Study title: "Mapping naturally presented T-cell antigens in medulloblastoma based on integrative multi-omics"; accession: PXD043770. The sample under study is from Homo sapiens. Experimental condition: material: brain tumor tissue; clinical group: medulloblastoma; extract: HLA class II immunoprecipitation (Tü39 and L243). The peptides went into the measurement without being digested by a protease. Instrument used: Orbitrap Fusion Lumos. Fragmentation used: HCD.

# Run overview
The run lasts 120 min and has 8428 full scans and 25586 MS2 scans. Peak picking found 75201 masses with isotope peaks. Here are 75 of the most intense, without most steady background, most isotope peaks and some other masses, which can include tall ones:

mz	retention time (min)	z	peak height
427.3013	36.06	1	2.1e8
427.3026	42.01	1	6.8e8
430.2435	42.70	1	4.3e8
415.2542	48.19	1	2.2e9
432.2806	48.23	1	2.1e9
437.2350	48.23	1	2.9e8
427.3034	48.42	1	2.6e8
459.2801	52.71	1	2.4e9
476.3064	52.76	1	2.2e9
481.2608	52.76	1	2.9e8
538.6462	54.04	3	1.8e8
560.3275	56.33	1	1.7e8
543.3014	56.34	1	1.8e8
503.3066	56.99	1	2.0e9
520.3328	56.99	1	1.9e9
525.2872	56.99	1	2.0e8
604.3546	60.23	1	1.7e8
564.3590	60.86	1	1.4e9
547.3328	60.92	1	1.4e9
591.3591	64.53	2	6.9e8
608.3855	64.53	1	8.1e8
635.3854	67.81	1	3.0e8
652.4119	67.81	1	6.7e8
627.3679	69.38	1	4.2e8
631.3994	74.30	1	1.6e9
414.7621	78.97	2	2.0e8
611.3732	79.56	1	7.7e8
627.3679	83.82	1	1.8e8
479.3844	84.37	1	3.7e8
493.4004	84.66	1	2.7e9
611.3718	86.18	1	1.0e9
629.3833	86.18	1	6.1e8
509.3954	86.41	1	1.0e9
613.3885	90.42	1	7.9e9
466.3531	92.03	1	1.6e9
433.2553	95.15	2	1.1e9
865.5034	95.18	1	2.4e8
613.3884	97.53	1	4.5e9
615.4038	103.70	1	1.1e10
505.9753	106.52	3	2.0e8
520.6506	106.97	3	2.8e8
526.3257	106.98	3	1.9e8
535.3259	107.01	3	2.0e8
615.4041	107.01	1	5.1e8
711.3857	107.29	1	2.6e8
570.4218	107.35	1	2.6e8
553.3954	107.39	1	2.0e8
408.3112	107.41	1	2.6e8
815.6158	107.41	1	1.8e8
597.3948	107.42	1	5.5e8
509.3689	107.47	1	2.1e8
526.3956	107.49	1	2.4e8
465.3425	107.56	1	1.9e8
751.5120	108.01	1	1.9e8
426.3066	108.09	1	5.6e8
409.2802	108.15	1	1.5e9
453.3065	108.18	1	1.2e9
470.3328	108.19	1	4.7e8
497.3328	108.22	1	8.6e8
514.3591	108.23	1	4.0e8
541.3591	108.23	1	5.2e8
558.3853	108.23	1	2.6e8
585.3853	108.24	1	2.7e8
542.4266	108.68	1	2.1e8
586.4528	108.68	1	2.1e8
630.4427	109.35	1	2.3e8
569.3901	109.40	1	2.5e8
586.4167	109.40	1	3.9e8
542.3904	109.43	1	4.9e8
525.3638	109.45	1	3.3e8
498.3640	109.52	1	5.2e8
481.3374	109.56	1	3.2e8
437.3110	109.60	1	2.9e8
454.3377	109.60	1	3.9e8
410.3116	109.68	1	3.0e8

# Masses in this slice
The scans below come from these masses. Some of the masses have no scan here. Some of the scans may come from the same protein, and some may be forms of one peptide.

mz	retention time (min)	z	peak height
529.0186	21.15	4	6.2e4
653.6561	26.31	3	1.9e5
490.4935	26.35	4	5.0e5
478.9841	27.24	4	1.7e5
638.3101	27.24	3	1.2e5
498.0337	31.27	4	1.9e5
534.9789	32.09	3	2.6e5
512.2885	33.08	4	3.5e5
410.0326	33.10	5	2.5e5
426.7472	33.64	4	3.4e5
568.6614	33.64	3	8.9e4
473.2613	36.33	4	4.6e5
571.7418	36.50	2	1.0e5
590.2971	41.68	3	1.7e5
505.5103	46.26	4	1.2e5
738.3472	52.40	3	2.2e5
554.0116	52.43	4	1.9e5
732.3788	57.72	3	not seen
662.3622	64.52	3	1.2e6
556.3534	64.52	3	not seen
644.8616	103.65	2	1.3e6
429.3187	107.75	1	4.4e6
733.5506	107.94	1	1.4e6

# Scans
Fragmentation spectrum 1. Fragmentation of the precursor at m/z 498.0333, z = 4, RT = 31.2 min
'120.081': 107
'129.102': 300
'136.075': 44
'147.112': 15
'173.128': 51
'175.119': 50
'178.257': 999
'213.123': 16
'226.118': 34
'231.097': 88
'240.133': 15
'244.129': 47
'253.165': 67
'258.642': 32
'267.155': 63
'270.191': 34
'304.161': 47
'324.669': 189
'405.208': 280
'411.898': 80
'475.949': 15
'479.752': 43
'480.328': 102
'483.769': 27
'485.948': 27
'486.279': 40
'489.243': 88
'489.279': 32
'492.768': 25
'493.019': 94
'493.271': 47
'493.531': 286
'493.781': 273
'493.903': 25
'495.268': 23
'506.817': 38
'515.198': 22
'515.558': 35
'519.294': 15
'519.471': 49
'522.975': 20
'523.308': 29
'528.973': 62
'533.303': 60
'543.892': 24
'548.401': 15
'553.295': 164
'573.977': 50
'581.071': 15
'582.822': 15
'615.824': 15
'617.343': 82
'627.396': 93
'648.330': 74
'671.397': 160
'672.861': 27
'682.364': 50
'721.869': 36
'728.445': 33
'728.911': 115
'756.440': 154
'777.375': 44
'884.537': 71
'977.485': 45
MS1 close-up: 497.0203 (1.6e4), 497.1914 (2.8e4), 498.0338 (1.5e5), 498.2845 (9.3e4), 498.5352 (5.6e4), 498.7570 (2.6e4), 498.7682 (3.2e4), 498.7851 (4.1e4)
Best match: LRPLFEKKSLEDKTER - 99%
Marked peaks:
m/z 493.531: prec-H2O(4+)
m/z 405.208: y3
m/z 493.781: prec-NH3(4+)
m/z 324.669: y5(2+)
m/z 553.295: y9(2+)
m/z 671.397: b11(2+)
m/z 756.440: b6
m/z 728.911: b12(2+)
m/z 120.081: Imm-F
m/z 480.328: b4
m/z 627.396: b5
m/z 231.097: internal-TE
m/z 489.243: y8(2+)
m/z 617.343: y10(2+)
m/z 411.898: y10(3+)
m/z 648.330: y5
m/z 884.537: b7
m/z 253.165: b2-NH3
m/z 267.155: y4(2+)
m/z 528.973: b13(3+)
m/z 533.303: y4
m/z 573.977: y14(3+)
m/z 175.119: y1
m/z 244.129: internal-DK
m/z 304.161: y2
m/z 977.485: y8
m/z 777.375: y6
m/z 486.279: b12(3+)
m/z 506.817: b8(2+)
m/z 270.191: b2
m/z 728.445: a6
m/z 258.642: y4-NH3(2+)
m/z 672.861: y11-H2O(2+)

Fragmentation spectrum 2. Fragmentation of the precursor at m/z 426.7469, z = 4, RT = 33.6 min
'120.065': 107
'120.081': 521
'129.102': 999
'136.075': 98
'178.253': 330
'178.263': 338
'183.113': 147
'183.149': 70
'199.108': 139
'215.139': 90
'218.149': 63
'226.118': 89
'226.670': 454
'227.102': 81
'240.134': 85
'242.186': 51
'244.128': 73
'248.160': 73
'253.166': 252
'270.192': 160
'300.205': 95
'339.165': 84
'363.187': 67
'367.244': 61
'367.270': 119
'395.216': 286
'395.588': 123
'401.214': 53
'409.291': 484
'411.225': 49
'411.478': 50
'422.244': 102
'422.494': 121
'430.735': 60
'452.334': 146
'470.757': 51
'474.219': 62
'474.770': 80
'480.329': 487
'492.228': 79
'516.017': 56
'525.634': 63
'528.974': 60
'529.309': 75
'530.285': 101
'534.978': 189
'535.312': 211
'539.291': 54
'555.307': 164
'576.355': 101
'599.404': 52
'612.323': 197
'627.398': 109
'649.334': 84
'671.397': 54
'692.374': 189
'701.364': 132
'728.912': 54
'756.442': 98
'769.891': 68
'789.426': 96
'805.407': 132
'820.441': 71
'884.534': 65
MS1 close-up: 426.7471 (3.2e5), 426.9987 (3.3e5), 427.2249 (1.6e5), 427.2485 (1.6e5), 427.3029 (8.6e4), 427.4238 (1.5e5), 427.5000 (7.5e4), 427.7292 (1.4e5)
Against scan 1, the neutral mass is about 285.15 Da lighter. Shared peaks include that scan's b2, b4, b5, b6, b7, b11(2+), b12(2+) and b13(3+). Shifted by that mass, divided by the ion's charge: that scan's y3 to 120.065 (y1 here), y4 to 248.160 (y2 here), y5 to 363.187 (y3 here), y6 to 492.228 (y4 here), y10(2+) to 474.770 (y8(2+) here).
Best match: LRPLFEKKSLEDKT - 99%
Marked peaks:
m/z 120.081: Imm-F
m/z 480.329: b4
m/z 253.166: b2-NH3
m/z 270.192: b2
m/z 452.334: a4
m/z 422.494: prec-NH3(4+)
m/z 627.398: b5
m/z 120.065: y1
m/z 422.244: prec-H2O(4+)
m/z 530.285: y9-H2O(2+)
m/z 756.442: b6
m/z 474.770: y8(2+)
m/z 492.228: y4
m/z 529.309: b13(3+) 13C
m/z 248.160: y2
m/z 820.441: y7
m/z 363.187: y3
m/z 884.534: b7
m/z 474.219: y4-H2O
m/z 367.244: b3
m/z 528.974: b13(3+)
m/z 539.291: y9(2+)
m/z 671.397: b11(2+)
m/z 728.912: b12(2+)
m/z 599.404: a5

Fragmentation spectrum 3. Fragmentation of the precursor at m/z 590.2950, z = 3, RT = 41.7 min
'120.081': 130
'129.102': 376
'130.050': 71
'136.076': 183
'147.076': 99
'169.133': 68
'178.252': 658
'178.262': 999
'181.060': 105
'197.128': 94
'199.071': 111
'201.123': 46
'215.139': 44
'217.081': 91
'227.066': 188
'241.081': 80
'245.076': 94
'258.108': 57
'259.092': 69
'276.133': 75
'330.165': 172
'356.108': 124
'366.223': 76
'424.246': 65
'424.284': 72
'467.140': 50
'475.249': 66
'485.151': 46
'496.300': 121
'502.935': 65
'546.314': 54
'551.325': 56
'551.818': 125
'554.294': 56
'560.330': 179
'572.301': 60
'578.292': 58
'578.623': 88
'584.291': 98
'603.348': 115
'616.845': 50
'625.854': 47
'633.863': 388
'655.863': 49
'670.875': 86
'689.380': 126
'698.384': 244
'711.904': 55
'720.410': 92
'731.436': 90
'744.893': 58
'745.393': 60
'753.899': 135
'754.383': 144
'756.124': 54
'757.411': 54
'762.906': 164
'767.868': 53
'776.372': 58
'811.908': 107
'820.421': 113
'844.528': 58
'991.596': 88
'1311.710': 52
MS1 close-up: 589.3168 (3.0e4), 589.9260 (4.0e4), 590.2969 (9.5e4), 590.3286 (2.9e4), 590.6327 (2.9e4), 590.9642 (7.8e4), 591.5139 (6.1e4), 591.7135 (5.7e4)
Best match: EDEEFQFIKKAKEQ - 99%
Marked peaks:
m/z 633.863: y10(2+)
m/z 698.384: y11(2+)
m/z 227.066: b2-H2O
m/z 560.330: y9(2+)
m/z 762.906: y12(2+)
m/z 753.899: y12-H2O(2+)
m/z 120.081: Imm-F
m/z 689.380: y11-H2O(2+)
m/z 551.818: y9-NH3(2+)
m/z 356.108: b3-H2O
m/z 496.300: y8(2+)
m/z 603.348: y5
m/z 820.421: y13(2+)
m/z 811.908: b13(2+)
m/z 147.076: y1
m/z 584.291: prec-H2O(3+)
m/z 245.076: b2
m/z 217.081: a2
m/z 731.436: y6
m/z 991.596: y8
m/z 366.223: y6(2+)
m/z 276.133: internal-FQ
m/z 130.050: y1-NH3
m/z 259.092: y2-NH3
m/z 475.249: y4
m/z 844.528: y7
m/z 258.108: y2-H2O
m/z 551.325: y9-H2O(2+)
m/z 485.151: b4-H2O

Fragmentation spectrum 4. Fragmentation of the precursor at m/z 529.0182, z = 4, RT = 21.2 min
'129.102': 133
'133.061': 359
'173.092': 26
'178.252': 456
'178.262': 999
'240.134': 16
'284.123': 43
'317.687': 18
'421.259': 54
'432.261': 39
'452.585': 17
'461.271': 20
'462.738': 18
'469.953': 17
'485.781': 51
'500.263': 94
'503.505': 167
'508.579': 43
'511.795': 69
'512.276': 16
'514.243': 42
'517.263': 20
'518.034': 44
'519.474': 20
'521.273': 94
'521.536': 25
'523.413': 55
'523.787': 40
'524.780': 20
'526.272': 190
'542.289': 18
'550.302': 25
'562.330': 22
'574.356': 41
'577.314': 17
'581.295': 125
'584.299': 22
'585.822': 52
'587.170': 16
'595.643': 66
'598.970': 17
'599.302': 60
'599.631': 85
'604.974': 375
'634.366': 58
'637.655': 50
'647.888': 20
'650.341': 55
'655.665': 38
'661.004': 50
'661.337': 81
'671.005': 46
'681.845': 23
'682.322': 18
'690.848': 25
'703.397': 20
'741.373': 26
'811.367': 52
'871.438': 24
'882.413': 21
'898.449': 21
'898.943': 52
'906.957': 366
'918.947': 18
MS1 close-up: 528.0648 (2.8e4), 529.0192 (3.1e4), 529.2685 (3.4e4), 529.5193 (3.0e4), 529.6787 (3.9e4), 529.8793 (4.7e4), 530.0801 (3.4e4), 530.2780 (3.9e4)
Best match: KEKKEVVEEAENGRDAPAN - 90%
Marked peaks:
m/z 604.974: b16(3+)
m/z 906.957: b16(2+)
m/z 133.061: y1
m/z 581.295: b15(3+)
m/z 661.337: b18(3+) 13C
m/z 650.341: b11(2+)
m/z 421.259: b7(2+)
m/z 585.822: b10(2+)
m/z 485.781: b8(2+)
m/z 661.004: b18(3+)
m/z 284.123: y3-NH3
m/z 550.302: b9(2+)
m/z 871.438: b15(2+)
m/z 898.449: b16-NH3(2+)
m/z 682.322: y7-H2O
m/z 577.314: b10-NH3(2+)
m/z 240.134: b2-H2O

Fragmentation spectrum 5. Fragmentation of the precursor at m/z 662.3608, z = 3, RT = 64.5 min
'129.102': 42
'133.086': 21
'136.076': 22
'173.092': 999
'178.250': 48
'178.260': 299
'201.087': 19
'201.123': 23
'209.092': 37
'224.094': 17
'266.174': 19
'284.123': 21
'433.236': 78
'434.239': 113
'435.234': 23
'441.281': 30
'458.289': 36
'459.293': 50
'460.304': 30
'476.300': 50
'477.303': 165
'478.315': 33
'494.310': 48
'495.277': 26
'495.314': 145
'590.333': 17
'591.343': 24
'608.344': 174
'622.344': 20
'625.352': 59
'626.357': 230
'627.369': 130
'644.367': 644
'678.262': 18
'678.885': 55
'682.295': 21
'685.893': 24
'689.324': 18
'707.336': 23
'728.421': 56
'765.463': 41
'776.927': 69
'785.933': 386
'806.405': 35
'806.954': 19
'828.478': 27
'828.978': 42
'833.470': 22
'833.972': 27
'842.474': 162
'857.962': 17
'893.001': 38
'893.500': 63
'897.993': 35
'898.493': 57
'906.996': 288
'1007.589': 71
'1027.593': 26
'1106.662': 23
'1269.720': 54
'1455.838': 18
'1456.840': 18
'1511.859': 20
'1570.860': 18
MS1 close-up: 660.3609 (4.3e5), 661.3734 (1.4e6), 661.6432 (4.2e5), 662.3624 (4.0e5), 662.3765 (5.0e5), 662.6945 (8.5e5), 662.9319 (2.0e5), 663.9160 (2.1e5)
Best match: EATGGKYVPRAILVDLEPG - 99%
Marked peaks:
m/z 173.092: y2
m/z 785.933: b15(2+)
m/z 906.996: b17(2+)
m/z 842.474: b16(2+)
m/z 776.927: b15-H2O(2+)
m/z 893.500: y17(2+) 13C
m/z 898.493: b17-H2O(2+) 13C
m/z 728.421: b14(2+)
m/z 678.885: b13(2+)
m/z 893.001: y17(2+)
m/z 806.405: b8
m/z 897.993: b17-H2O(2+)
m/z 833.972: b16-H2O(2+) 13C
m/z 707.336: b7
m/z 136.076: Imm-Y
m/z 833.470: b16-H2O(2+)
m/z 284.123: b3-H2O
m/z 622.344: b12(2+)
m/z 201.087: b2
m/z 1456.840: b14 13C
m/z 1570.860: b15
m/z 1455.838: b14
m/z 689.324: b7-H2O

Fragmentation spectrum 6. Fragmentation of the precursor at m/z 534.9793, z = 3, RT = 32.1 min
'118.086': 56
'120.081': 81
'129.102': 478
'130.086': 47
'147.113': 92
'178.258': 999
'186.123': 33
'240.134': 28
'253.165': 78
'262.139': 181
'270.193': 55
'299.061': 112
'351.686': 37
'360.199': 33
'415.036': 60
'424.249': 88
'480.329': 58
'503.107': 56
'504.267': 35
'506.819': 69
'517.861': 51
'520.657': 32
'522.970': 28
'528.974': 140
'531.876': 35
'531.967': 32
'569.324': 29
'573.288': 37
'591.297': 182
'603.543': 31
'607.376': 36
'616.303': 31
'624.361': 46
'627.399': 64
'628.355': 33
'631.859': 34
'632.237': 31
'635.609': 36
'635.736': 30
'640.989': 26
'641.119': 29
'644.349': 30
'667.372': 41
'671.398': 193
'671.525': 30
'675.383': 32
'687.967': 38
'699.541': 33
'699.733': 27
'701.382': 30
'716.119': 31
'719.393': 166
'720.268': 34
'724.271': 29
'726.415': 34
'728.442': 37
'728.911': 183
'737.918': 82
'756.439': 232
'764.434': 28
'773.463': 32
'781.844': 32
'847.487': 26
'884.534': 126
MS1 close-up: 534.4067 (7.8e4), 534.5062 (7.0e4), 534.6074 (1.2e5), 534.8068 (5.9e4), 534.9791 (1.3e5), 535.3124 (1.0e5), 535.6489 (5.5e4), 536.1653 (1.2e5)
Against scan 2, this peptide measures about 101.04 Da lighter. Recurring here: that scan's b2, b4, b5, b6, b7, b11(2+) and b12(2+). Shifted by that mass, divided by the ion's charge: scan 2's y2 to 147.113 (y1 here), y3 to 262.139 (y2 here), y7 to 719.393 (y6 here), y8(2+) to 424.249 (y7(2+) here).
Best match: LRPLFEKKSLEDK - 99%
Marked peaks:
m/z 129.102: y1-H2O
m/z 756.439: b6
m/z 671.398: b11(2+)
m/z 728.911: b12(2+)
m/z 591.297: y5
m/z 262.139: y2
m/z 719.393: y6
m/z 528.974: prec-H2O(3+)
m/z 884.534: b7
m/z 147.113: y1
m/z 424.249: y7(2+)
m/z 120.081: Imm-F
m/z 253.165: b2-NH3
m/z 506.819: b8(2+)
m/z 627.399: b5
m/z 480.329: b4
m/z 270.193: b2
m/z 130.086: y1-NH3
m/z 667.372: y11(2+)
m/z 573.288: y5-H2O
m/z 351.686: y6-NH3(2+)
m/z 728.442: a6
m/z 504.267: y4
m/z 360.199: y6(2+)
m/z 701.382: y6-H2O
m/z 847.487: y7

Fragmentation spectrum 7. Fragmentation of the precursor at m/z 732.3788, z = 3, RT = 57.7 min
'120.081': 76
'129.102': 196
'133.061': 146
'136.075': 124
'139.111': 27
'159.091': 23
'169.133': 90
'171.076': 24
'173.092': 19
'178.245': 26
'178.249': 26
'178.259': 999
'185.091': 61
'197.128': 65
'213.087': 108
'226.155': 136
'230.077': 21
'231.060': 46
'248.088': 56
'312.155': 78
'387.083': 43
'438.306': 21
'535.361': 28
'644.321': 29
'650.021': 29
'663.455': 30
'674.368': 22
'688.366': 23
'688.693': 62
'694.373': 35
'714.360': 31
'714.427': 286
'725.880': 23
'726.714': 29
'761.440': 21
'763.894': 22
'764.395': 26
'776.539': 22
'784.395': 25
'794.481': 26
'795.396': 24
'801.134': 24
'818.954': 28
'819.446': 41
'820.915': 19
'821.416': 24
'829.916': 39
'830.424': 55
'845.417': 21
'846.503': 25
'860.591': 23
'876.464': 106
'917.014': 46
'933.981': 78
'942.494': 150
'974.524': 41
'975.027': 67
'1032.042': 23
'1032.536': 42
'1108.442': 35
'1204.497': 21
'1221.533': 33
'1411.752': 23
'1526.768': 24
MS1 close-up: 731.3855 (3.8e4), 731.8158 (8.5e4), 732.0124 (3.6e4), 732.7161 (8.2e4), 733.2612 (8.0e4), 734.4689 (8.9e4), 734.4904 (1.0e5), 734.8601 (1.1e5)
Best match: DPVPKPVIKIEKIEDMDDN - 99%
Marked peaks:
m/z 942.494: y16(2+)
m/z 133.061: y1
m/z 213.087: b2
m/z 933.981: y16-NH3(2+)
m/z 312.155: b3
m/z 975.027: b17(2+) 13C
m/z 185.091: a2
m/z 248.088: y2
m/z 830.424: y14(2+) 13C
m/z 917.014: b16(2+)
m/z 231.060: y2-NH3
m/z 1032.536: b18(2+) 13C
m/z 974.524: b17(2+)
m/z 829.916: y14(2+)
m/z 1108.442: y9
m/z 1221.533: y10
m/z 663.455: internal-PKPVIK
m/z 726.714: prec-NH3(3+)
m/z 535.361: internal-PKPVI
m/z 846.503: b8
m/z 821.416: y14-NH3(2+)
m/z 1032.042: b18(2+)
m/z 1204.497: y10-NH3
m/z 230.077: y2-H2O
m/z 438.306: internal-KPVI
m/z 820.915: y14-H2O(2+)

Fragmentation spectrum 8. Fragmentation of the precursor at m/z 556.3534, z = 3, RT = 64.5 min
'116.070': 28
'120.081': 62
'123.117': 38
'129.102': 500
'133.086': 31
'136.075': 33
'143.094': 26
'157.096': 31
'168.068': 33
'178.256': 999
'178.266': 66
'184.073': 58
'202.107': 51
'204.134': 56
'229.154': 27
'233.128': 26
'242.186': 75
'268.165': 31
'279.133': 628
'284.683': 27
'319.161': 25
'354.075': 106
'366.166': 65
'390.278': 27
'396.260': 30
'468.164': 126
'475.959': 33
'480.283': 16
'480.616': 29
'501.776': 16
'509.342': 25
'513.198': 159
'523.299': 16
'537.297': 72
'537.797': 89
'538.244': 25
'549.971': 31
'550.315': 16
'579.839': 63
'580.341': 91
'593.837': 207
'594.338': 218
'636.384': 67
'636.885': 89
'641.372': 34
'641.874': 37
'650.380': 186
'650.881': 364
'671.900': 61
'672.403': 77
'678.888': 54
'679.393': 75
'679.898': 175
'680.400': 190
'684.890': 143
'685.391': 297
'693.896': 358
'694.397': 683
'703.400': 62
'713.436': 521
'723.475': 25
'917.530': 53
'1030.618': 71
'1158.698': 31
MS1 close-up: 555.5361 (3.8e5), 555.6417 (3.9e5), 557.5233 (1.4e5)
Best match: LKPGIKLTLSALLDGK - 99%
Marked peaks:
m/z 713.436: y14(2+)
m/z 129.102: y1-H2O
m/z 685.391: y7-H2O
m/z 242.186: b2
m/z 1030.618: y10
m/z 703.400: y7
m/z 204.134: y2
m/z 917.530: y9
m/z 475.959: y14(3+)
m/z 1158.698: y11
m/z 396.260: b4
m/z 509.342: b5
m/z 319.161: y3

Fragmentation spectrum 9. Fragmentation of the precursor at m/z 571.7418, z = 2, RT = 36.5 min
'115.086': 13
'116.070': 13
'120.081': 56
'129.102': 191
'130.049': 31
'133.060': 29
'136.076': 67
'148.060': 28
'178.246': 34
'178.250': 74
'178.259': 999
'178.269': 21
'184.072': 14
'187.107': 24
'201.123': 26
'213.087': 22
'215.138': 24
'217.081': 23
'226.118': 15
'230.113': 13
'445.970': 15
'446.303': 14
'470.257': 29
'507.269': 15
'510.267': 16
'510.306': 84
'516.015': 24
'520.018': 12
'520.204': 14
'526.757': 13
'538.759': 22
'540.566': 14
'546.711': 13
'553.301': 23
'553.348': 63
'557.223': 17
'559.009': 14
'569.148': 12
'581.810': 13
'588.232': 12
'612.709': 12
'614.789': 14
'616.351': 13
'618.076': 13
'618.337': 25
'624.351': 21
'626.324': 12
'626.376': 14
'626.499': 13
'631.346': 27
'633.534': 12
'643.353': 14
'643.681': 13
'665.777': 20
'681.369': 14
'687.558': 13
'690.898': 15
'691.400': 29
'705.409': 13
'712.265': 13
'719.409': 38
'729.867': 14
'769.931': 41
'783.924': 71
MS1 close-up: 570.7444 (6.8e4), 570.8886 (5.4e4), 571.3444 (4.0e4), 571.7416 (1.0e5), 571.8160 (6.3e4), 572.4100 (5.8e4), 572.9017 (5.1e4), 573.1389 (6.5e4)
Best match: no reliable match

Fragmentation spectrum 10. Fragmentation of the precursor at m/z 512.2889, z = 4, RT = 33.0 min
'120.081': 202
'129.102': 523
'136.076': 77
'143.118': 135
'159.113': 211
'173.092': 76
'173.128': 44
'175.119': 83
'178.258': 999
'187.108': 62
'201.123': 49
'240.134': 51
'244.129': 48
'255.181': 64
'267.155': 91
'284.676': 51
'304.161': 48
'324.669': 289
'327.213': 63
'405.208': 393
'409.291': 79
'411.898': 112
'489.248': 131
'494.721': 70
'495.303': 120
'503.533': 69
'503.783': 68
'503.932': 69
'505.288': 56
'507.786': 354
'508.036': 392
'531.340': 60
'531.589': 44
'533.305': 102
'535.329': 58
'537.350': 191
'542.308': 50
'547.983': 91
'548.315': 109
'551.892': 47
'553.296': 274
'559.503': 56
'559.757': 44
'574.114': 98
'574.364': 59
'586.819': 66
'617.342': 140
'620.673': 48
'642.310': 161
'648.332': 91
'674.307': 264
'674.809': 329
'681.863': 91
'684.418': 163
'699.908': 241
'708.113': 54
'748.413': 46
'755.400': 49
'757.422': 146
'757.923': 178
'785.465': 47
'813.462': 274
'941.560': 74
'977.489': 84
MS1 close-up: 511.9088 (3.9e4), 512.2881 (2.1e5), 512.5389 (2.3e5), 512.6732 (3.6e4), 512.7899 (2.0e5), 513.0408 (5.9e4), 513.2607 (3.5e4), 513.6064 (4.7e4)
Relative to scan 1, the neutral mass is about 57.02 Da heavier. The peaks in common include scan 1's y4(2+), y5, y5(2+), y8, y8(2+), y9(2+), y10(2+) and y10(3+). Shifted by that mass: scan 1's b2 to 327.213 (b3 here), b4 to 537.350 (b5 here), b5 to 684.418 (b6 here), b6 to 813.462 (b7 here), b7 to 941.560 (b8 here).
Best match: GLRPLFEKKSLEDKTER - 99%
Marked peaks:
m/z 405.208: y3
m/z 508.036: prec-NH3(4+)
m/z 507.786: prec-H2O(4+)
m/z 324.669: y5(2+)
m/z 553.296: y9(2+)
m/z 813.462: b7
m/z 699.908: b12(2+)
m/z 120.081: Imm-F
m/z 537.350: b5
m/z 757.923: b13(2+) 13C
m/z 684.418: b6
m/z 757.422: b13(2+)
m/z 617.342: y10(2+)
m/z 143.118: a2
m/z 489.248: y8(2+)
m/z 411.898: y10(3+)
m/z 548.315: b14(3+) 13C
m/z 533.305: y4
m/z 267.155: y4(2+)
m/z 547.983: b14(3+)
m/z 681.863: y11(2+)
m/z 648.332: y5
m/z 977.489: y8
m/z 175.119: y1
m/z 941.560: b8
m/z 503.932: y12(3+)
m/z 327.213: b3
m/z 535.329: b9(2+)
m/z 505.288: b13(3+)
m/z 755.400: y12(2+)
m/z 201.123: internal-SL
m/z 244.129: internal-DK
m/z 304.161: y2
m/z 785.465: a7
m/z 748.413: b13-H2O(2+)
m/z 173.128: internal-SL-CO

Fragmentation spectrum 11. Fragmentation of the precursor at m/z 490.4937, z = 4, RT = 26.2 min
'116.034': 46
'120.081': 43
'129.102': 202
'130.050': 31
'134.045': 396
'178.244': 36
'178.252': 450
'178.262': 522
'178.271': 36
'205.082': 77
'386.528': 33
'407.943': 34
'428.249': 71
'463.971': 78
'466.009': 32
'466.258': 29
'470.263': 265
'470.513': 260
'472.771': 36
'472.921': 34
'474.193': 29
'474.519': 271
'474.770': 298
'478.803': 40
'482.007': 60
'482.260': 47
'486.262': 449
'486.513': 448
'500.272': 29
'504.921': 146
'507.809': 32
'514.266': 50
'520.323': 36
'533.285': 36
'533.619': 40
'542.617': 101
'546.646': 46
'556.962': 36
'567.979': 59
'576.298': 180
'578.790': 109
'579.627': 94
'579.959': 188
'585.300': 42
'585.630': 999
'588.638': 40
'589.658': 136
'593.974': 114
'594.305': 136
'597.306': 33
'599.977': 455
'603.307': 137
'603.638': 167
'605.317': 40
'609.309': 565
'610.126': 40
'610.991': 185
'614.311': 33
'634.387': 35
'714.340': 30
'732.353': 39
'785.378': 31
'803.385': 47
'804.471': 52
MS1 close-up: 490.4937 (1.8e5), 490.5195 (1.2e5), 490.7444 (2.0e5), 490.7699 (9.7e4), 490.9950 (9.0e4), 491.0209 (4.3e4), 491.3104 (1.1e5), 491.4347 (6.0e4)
Best match: EERKRAQEEAERLEAD - 99%
Marked peaks:
m/z 585.630: b14(3+)
m/z 609.309: b15(3+)
m/z 134.045: y1
m/z 504.921: b12(3+)
m/z 603.307: y5
m/z 578.790: b9(2+)
m/z 542.617: b13(3+)
m/z 205.082: y2
m/z 514.266: b8(2+)
m/z 803.385: y7
m/z 116.034: y1-H2O
m/z 585.300: y5-H2O
m/z 732.353: y6
m/z 614.311: b10(2+)
m/z 785.378: y7-H2O
m/z 714.340: y6-H2O

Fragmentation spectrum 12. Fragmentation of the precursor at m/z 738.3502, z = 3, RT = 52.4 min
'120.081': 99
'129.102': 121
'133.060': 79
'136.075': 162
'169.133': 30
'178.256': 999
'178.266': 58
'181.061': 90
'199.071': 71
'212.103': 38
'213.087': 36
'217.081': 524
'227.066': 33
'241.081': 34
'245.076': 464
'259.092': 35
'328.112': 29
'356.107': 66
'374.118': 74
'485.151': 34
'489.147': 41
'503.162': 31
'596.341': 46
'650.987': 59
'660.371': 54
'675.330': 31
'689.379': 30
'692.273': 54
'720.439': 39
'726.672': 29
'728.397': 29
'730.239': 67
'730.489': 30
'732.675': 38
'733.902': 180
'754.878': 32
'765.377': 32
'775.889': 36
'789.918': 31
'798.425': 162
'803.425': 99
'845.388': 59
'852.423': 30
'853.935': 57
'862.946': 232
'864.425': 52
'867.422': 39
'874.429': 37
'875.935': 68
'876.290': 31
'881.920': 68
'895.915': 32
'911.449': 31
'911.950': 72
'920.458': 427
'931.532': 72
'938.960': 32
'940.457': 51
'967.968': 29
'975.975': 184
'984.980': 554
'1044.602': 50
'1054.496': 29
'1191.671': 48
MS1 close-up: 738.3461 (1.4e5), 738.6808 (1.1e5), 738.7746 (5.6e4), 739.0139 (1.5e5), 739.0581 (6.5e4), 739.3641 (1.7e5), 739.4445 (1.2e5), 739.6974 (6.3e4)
Best match: DEEDEEFQFIKKAKEQEA - 99%
Marked peaks:
m/z 984.980: y16(2+)
m/z 217.081: a2
m/z 245.076: b2
m/z 920.458: y15(2+)
m/z 862.946: y14(2+)
m/z 975.975: y16-H2O(2+)
m/z 733.902: y12(2+)
m/z 798.425: y13(2+)
m/z 120.081: Imm-F
m/z 803.425: y7
m/z 374.118: b3
m/z 911.950: y15-NH3(2+)
m/z 356.107: b3-H2O
m/z 853.935: y14-H2O(2+)
m/z 660.371: y11(2+)
m/z 1044.602: y9
m/z 1191.671: y10
m/z 596.341: y10(2+)
m/z 489.147: b4
m/z 732.675: prec-NH3(3+)
m/z 259.092: internal-EE
m/z 241.081: internal-EE-H2O
m/z 227.066: b2-H2O
m/z 876.290: b7-H2O
m/z 503.162: internal-EEDE
m/z 911.449: y15-H2O(2+)
m/z 675.330: y6
m/z 789.918: y13-NH3(2+)

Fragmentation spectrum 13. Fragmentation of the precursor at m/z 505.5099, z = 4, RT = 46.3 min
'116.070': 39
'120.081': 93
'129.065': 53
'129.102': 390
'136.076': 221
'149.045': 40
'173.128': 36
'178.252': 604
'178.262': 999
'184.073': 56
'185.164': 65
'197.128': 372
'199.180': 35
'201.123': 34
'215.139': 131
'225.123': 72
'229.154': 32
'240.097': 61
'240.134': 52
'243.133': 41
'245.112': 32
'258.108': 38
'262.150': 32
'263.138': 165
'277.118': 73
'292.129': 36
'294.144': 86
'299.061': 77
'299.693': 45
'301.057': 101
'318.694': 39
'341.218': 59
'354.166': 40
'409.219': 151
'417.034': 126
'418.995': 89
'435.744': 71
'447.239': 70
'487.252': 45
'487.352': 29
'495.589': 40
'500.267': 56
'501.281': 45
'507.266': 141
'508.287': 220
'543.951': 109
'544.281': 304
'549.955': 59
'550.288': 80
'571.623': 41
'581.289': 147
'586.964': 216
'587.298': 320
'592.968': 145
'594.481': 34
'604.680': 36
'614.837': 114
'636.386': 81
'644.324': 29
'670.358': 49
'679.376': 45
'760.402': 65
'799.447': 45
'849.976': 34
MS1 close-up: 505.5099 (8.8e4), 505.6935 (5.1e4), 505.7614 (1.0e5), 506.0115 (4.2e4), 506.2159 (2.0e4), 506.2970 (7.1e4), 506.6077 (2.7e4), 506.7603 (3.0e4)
Best match: ELEQYQKTEAYKVFSR - 99%
Marked peaks:
m/z 136.076: Imm-Y
m/z 508.287: y4
m/z 409.219: y3
m/z 592.968: y14(3+)
m/z 507.266: y12(3+)
m/z 215.139: a2
m/z 614.837: y10(2+)
m/z 120.081: Imm-F
m/z 636.386: y5
m/z 550.288: y13(3+) 13C
m/z 225.123: b2-H2O
m/z 435.744: y7(2+)
m/z 760.402: y12(2+)
m/z 549.955: y13(3+)
m/z 500.267: y8(2+)
m/z 670.358: y11-NH3(2+)
m/z 487.252: internal-QKTE
m/z 799.447: y6
m/z 243.133: b2
m/z 354.166: b3-H2O
m/z 318.694: y5(2+)
m/z 262.150: y2

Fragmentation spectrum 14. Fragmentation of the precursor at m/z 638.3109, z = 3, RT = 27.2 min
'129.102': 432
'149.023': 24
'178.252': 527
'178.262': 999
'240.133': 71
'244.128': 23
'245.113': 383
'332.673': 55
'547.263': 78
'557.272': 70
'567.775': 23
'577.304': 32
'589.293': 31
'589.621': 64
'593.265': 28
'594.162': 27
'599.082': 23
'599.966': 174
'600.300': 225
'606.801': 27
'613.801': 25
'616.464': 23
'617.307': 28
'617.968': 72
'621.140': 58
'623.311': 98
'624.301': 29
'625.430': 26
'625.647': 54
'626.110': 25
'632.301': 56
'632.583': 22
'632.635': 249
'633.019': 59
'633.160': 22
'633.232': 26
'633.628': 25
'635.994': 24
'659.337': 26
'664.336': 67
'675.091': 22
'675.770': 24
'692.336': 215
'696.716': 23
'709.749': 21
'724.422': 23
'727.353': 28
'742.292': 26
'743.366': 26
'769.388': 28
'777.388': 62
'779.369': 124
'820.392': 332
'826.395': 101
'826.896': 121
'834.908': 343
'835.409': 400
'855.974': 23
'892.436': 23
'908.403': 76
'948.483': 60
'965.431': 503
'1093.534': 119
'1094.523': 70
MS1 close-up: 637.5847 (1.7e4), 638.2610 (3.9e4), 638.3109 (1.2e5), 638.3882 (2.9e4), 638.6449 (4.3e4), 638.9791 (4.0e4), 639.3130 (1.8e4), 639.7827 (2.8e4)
Best match: DGTRYVQKGEYRTNPE - 99%
Marked peaks:
m/z 965.431: y8
m/z 835.409: b14(2+) 13C
m/z 245.113: y2
m/z 834.908: b14(2+)
m/z 820.392: b7
m/z 632.635: prec-NH3(3+)
m/z 600.300: y15(3+) 13C
m/z 692.336: b6
m/z 599.966: y15(3+)
m/z 779.369: y6
m/z 826.896: b14-NH3(2+) 13C
m/z 1093.534: y9
m/z 826.395: b14-NH3(2+)
m/z 547.263: y9(2+)
m/z 908.403: y7
m/z 664.336: a6
m/z 948.483: b8
m/z 632.301: prec-H2O(3+)
m/z 769.388: b13-NH3(2+)
m/z 593.265: b5
m/z 727.353: b12(2+)
m/z 567.775: b10(2+)

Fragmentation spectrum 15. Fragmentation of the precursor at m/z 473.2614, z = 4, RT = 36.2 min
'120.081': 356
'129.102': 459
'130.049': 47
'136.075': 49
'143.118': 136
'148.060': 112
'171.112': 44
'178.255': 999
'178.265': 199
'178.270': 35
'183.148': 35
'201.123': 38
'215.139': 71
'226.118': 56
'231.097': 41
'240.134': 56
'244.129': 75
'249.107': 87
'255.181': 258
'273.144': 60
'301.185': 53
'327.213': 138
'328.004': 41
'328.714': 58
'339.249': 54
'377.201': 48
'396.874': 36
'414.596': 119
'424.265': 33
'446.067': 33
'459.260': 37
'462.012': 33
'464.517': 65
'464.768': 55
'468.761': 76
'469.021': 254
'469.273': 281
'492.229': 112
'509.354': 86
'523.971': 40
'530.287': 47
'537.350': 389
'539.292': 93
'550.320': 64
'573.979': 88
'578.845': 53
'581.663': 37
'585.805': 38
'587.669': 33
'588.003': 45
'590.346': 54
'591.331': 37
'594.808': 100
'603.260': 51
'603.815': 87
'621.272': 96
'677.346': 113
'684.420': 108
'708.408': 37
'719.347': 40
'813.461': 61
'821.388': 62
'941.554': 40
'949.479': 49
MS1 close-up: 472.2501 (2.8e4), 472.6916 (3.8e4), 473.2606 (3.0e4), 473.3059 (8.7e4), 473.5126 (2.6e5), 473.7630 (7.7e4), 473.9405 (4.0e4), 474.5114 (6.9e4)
Relative to scan 10, this peptide measures about 156.11 Da lighter. Recurring here: that scan's b3, b5, b6, b7 and b8. Moved by the same mass, divided by the ion's charge: that scan's y4 to 377.201 (y3 here), y5 to 492.229 (y4 here), y8 to 821.388 (y7 here), y10(2+) to 539.292 (y9(2+) here), y11(2+) to 603.815 (y10(2+) here).
Best match: GLRPLFEKKSLEDKTE - 90%
Marked peaks:
m/z 537.350: b5
m/z 120.081: Imm-F
m/z 327.213: b3
m/z 143.118: a2
m/z 677.346: y11(2+)
m/z 148.060: y1
m/z 492.229: y4
m/z 684.420: b6
m/z 594.808: y10-H2O(2+)
m/z 621.272: y5
m/z 539.292: y9(2+)
m/z 573.979: y14(3+)
m/z 249.107: y2
m/z 603.815: y10(2+)
m/z 509.354: a5
m/z 468.761: prec-H2O(4+)
m/z 244.129: internal-DK
m/z 821.388: y7
m/z 813.461: b7
m/z 578.845: b10(2+)
m/z 603.260: y5-H2O
m/z 949.479: y8
m/z 377.201: y3
m/z 130.049: y1-H2O
m/z 530.287: y9-H2O(2+)
m/z 171.112: b2
m/z 231.097: y2-H2O
m/z 941.554: b8
m/z 201.123: internal-SL
m/z 581.663: b15(3+)
m/z 424.265: b4

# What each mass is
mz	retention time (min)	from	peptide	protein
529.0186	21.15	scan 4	KEKKEVVEEAENGRDAPAN	PTMA
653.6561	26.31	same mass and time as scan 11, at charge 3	EERKRAQEEAERLEAD	EZR
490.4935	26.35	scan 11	EERKRAQEEAERLEAD	EZR
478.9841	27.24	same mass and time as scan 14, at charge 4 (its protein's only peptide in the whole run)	DGTRYVQKGEYRTNPE	CD44 (rests on one peptide)
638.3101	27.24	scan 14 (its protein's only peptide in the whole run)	DGTRYVQKGEYRTNPE	CD44 (rests on one peptide)
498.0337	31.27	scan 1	LRPLFEKKSLEDKTER	F2
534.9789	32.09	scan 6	LRPLFEKKSLEDK	F2
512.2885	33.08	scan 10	GLRPLFEKKSLEDKTER	F2
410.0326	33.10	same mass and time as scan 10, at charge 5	GLRPLFEKKSLEDKTER	F2
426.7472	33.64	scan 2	LRPLFEKKSLEDKT	F2
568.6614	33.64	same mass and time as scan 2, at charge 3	LRPLFEKKSLEDKT	F2
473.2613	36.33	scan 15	GLRPLFEKKSLEDKTE	F2
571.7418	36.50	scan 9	unknown	-
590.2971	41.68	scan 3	EDEEFQFIKKAKEQ	MFAP1
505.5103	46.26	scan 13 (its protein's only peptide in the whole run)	ELEQYQKTEAYKVFSR	HMG20A (rests on one peptide)
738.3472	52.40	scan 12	DEEDEEFQFIKKAKEQEA	MFAP1
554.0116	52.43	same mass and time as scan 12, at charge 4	DEEDEEFQFIKKAKEQEA	MFAP1
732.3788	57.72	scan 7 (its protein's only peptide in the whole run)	DPVPKPVIKIEKIEDMDDN	CD48 (rests on one peptide)
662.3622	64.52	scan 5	EATGGKYVPRAILVDLEPG	TUBB
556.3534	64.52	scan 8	LKPGIKLTLSALLDGK	VDAC1
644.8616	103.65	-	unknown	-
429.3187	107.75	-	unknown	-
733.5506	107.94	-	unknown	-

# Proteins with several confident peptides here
- Scans 1, 2, 6, 10 and 15: 5 peptides of Prothrombin (F2, P00734). These scans cover residues 337-353 of its 622 residues.
- Scans 3 and 12: 2 peptides of Microfibrillar-associated protein 1 (MFAP1, P55081). These scans cover residues 54-71 of its 439 residues.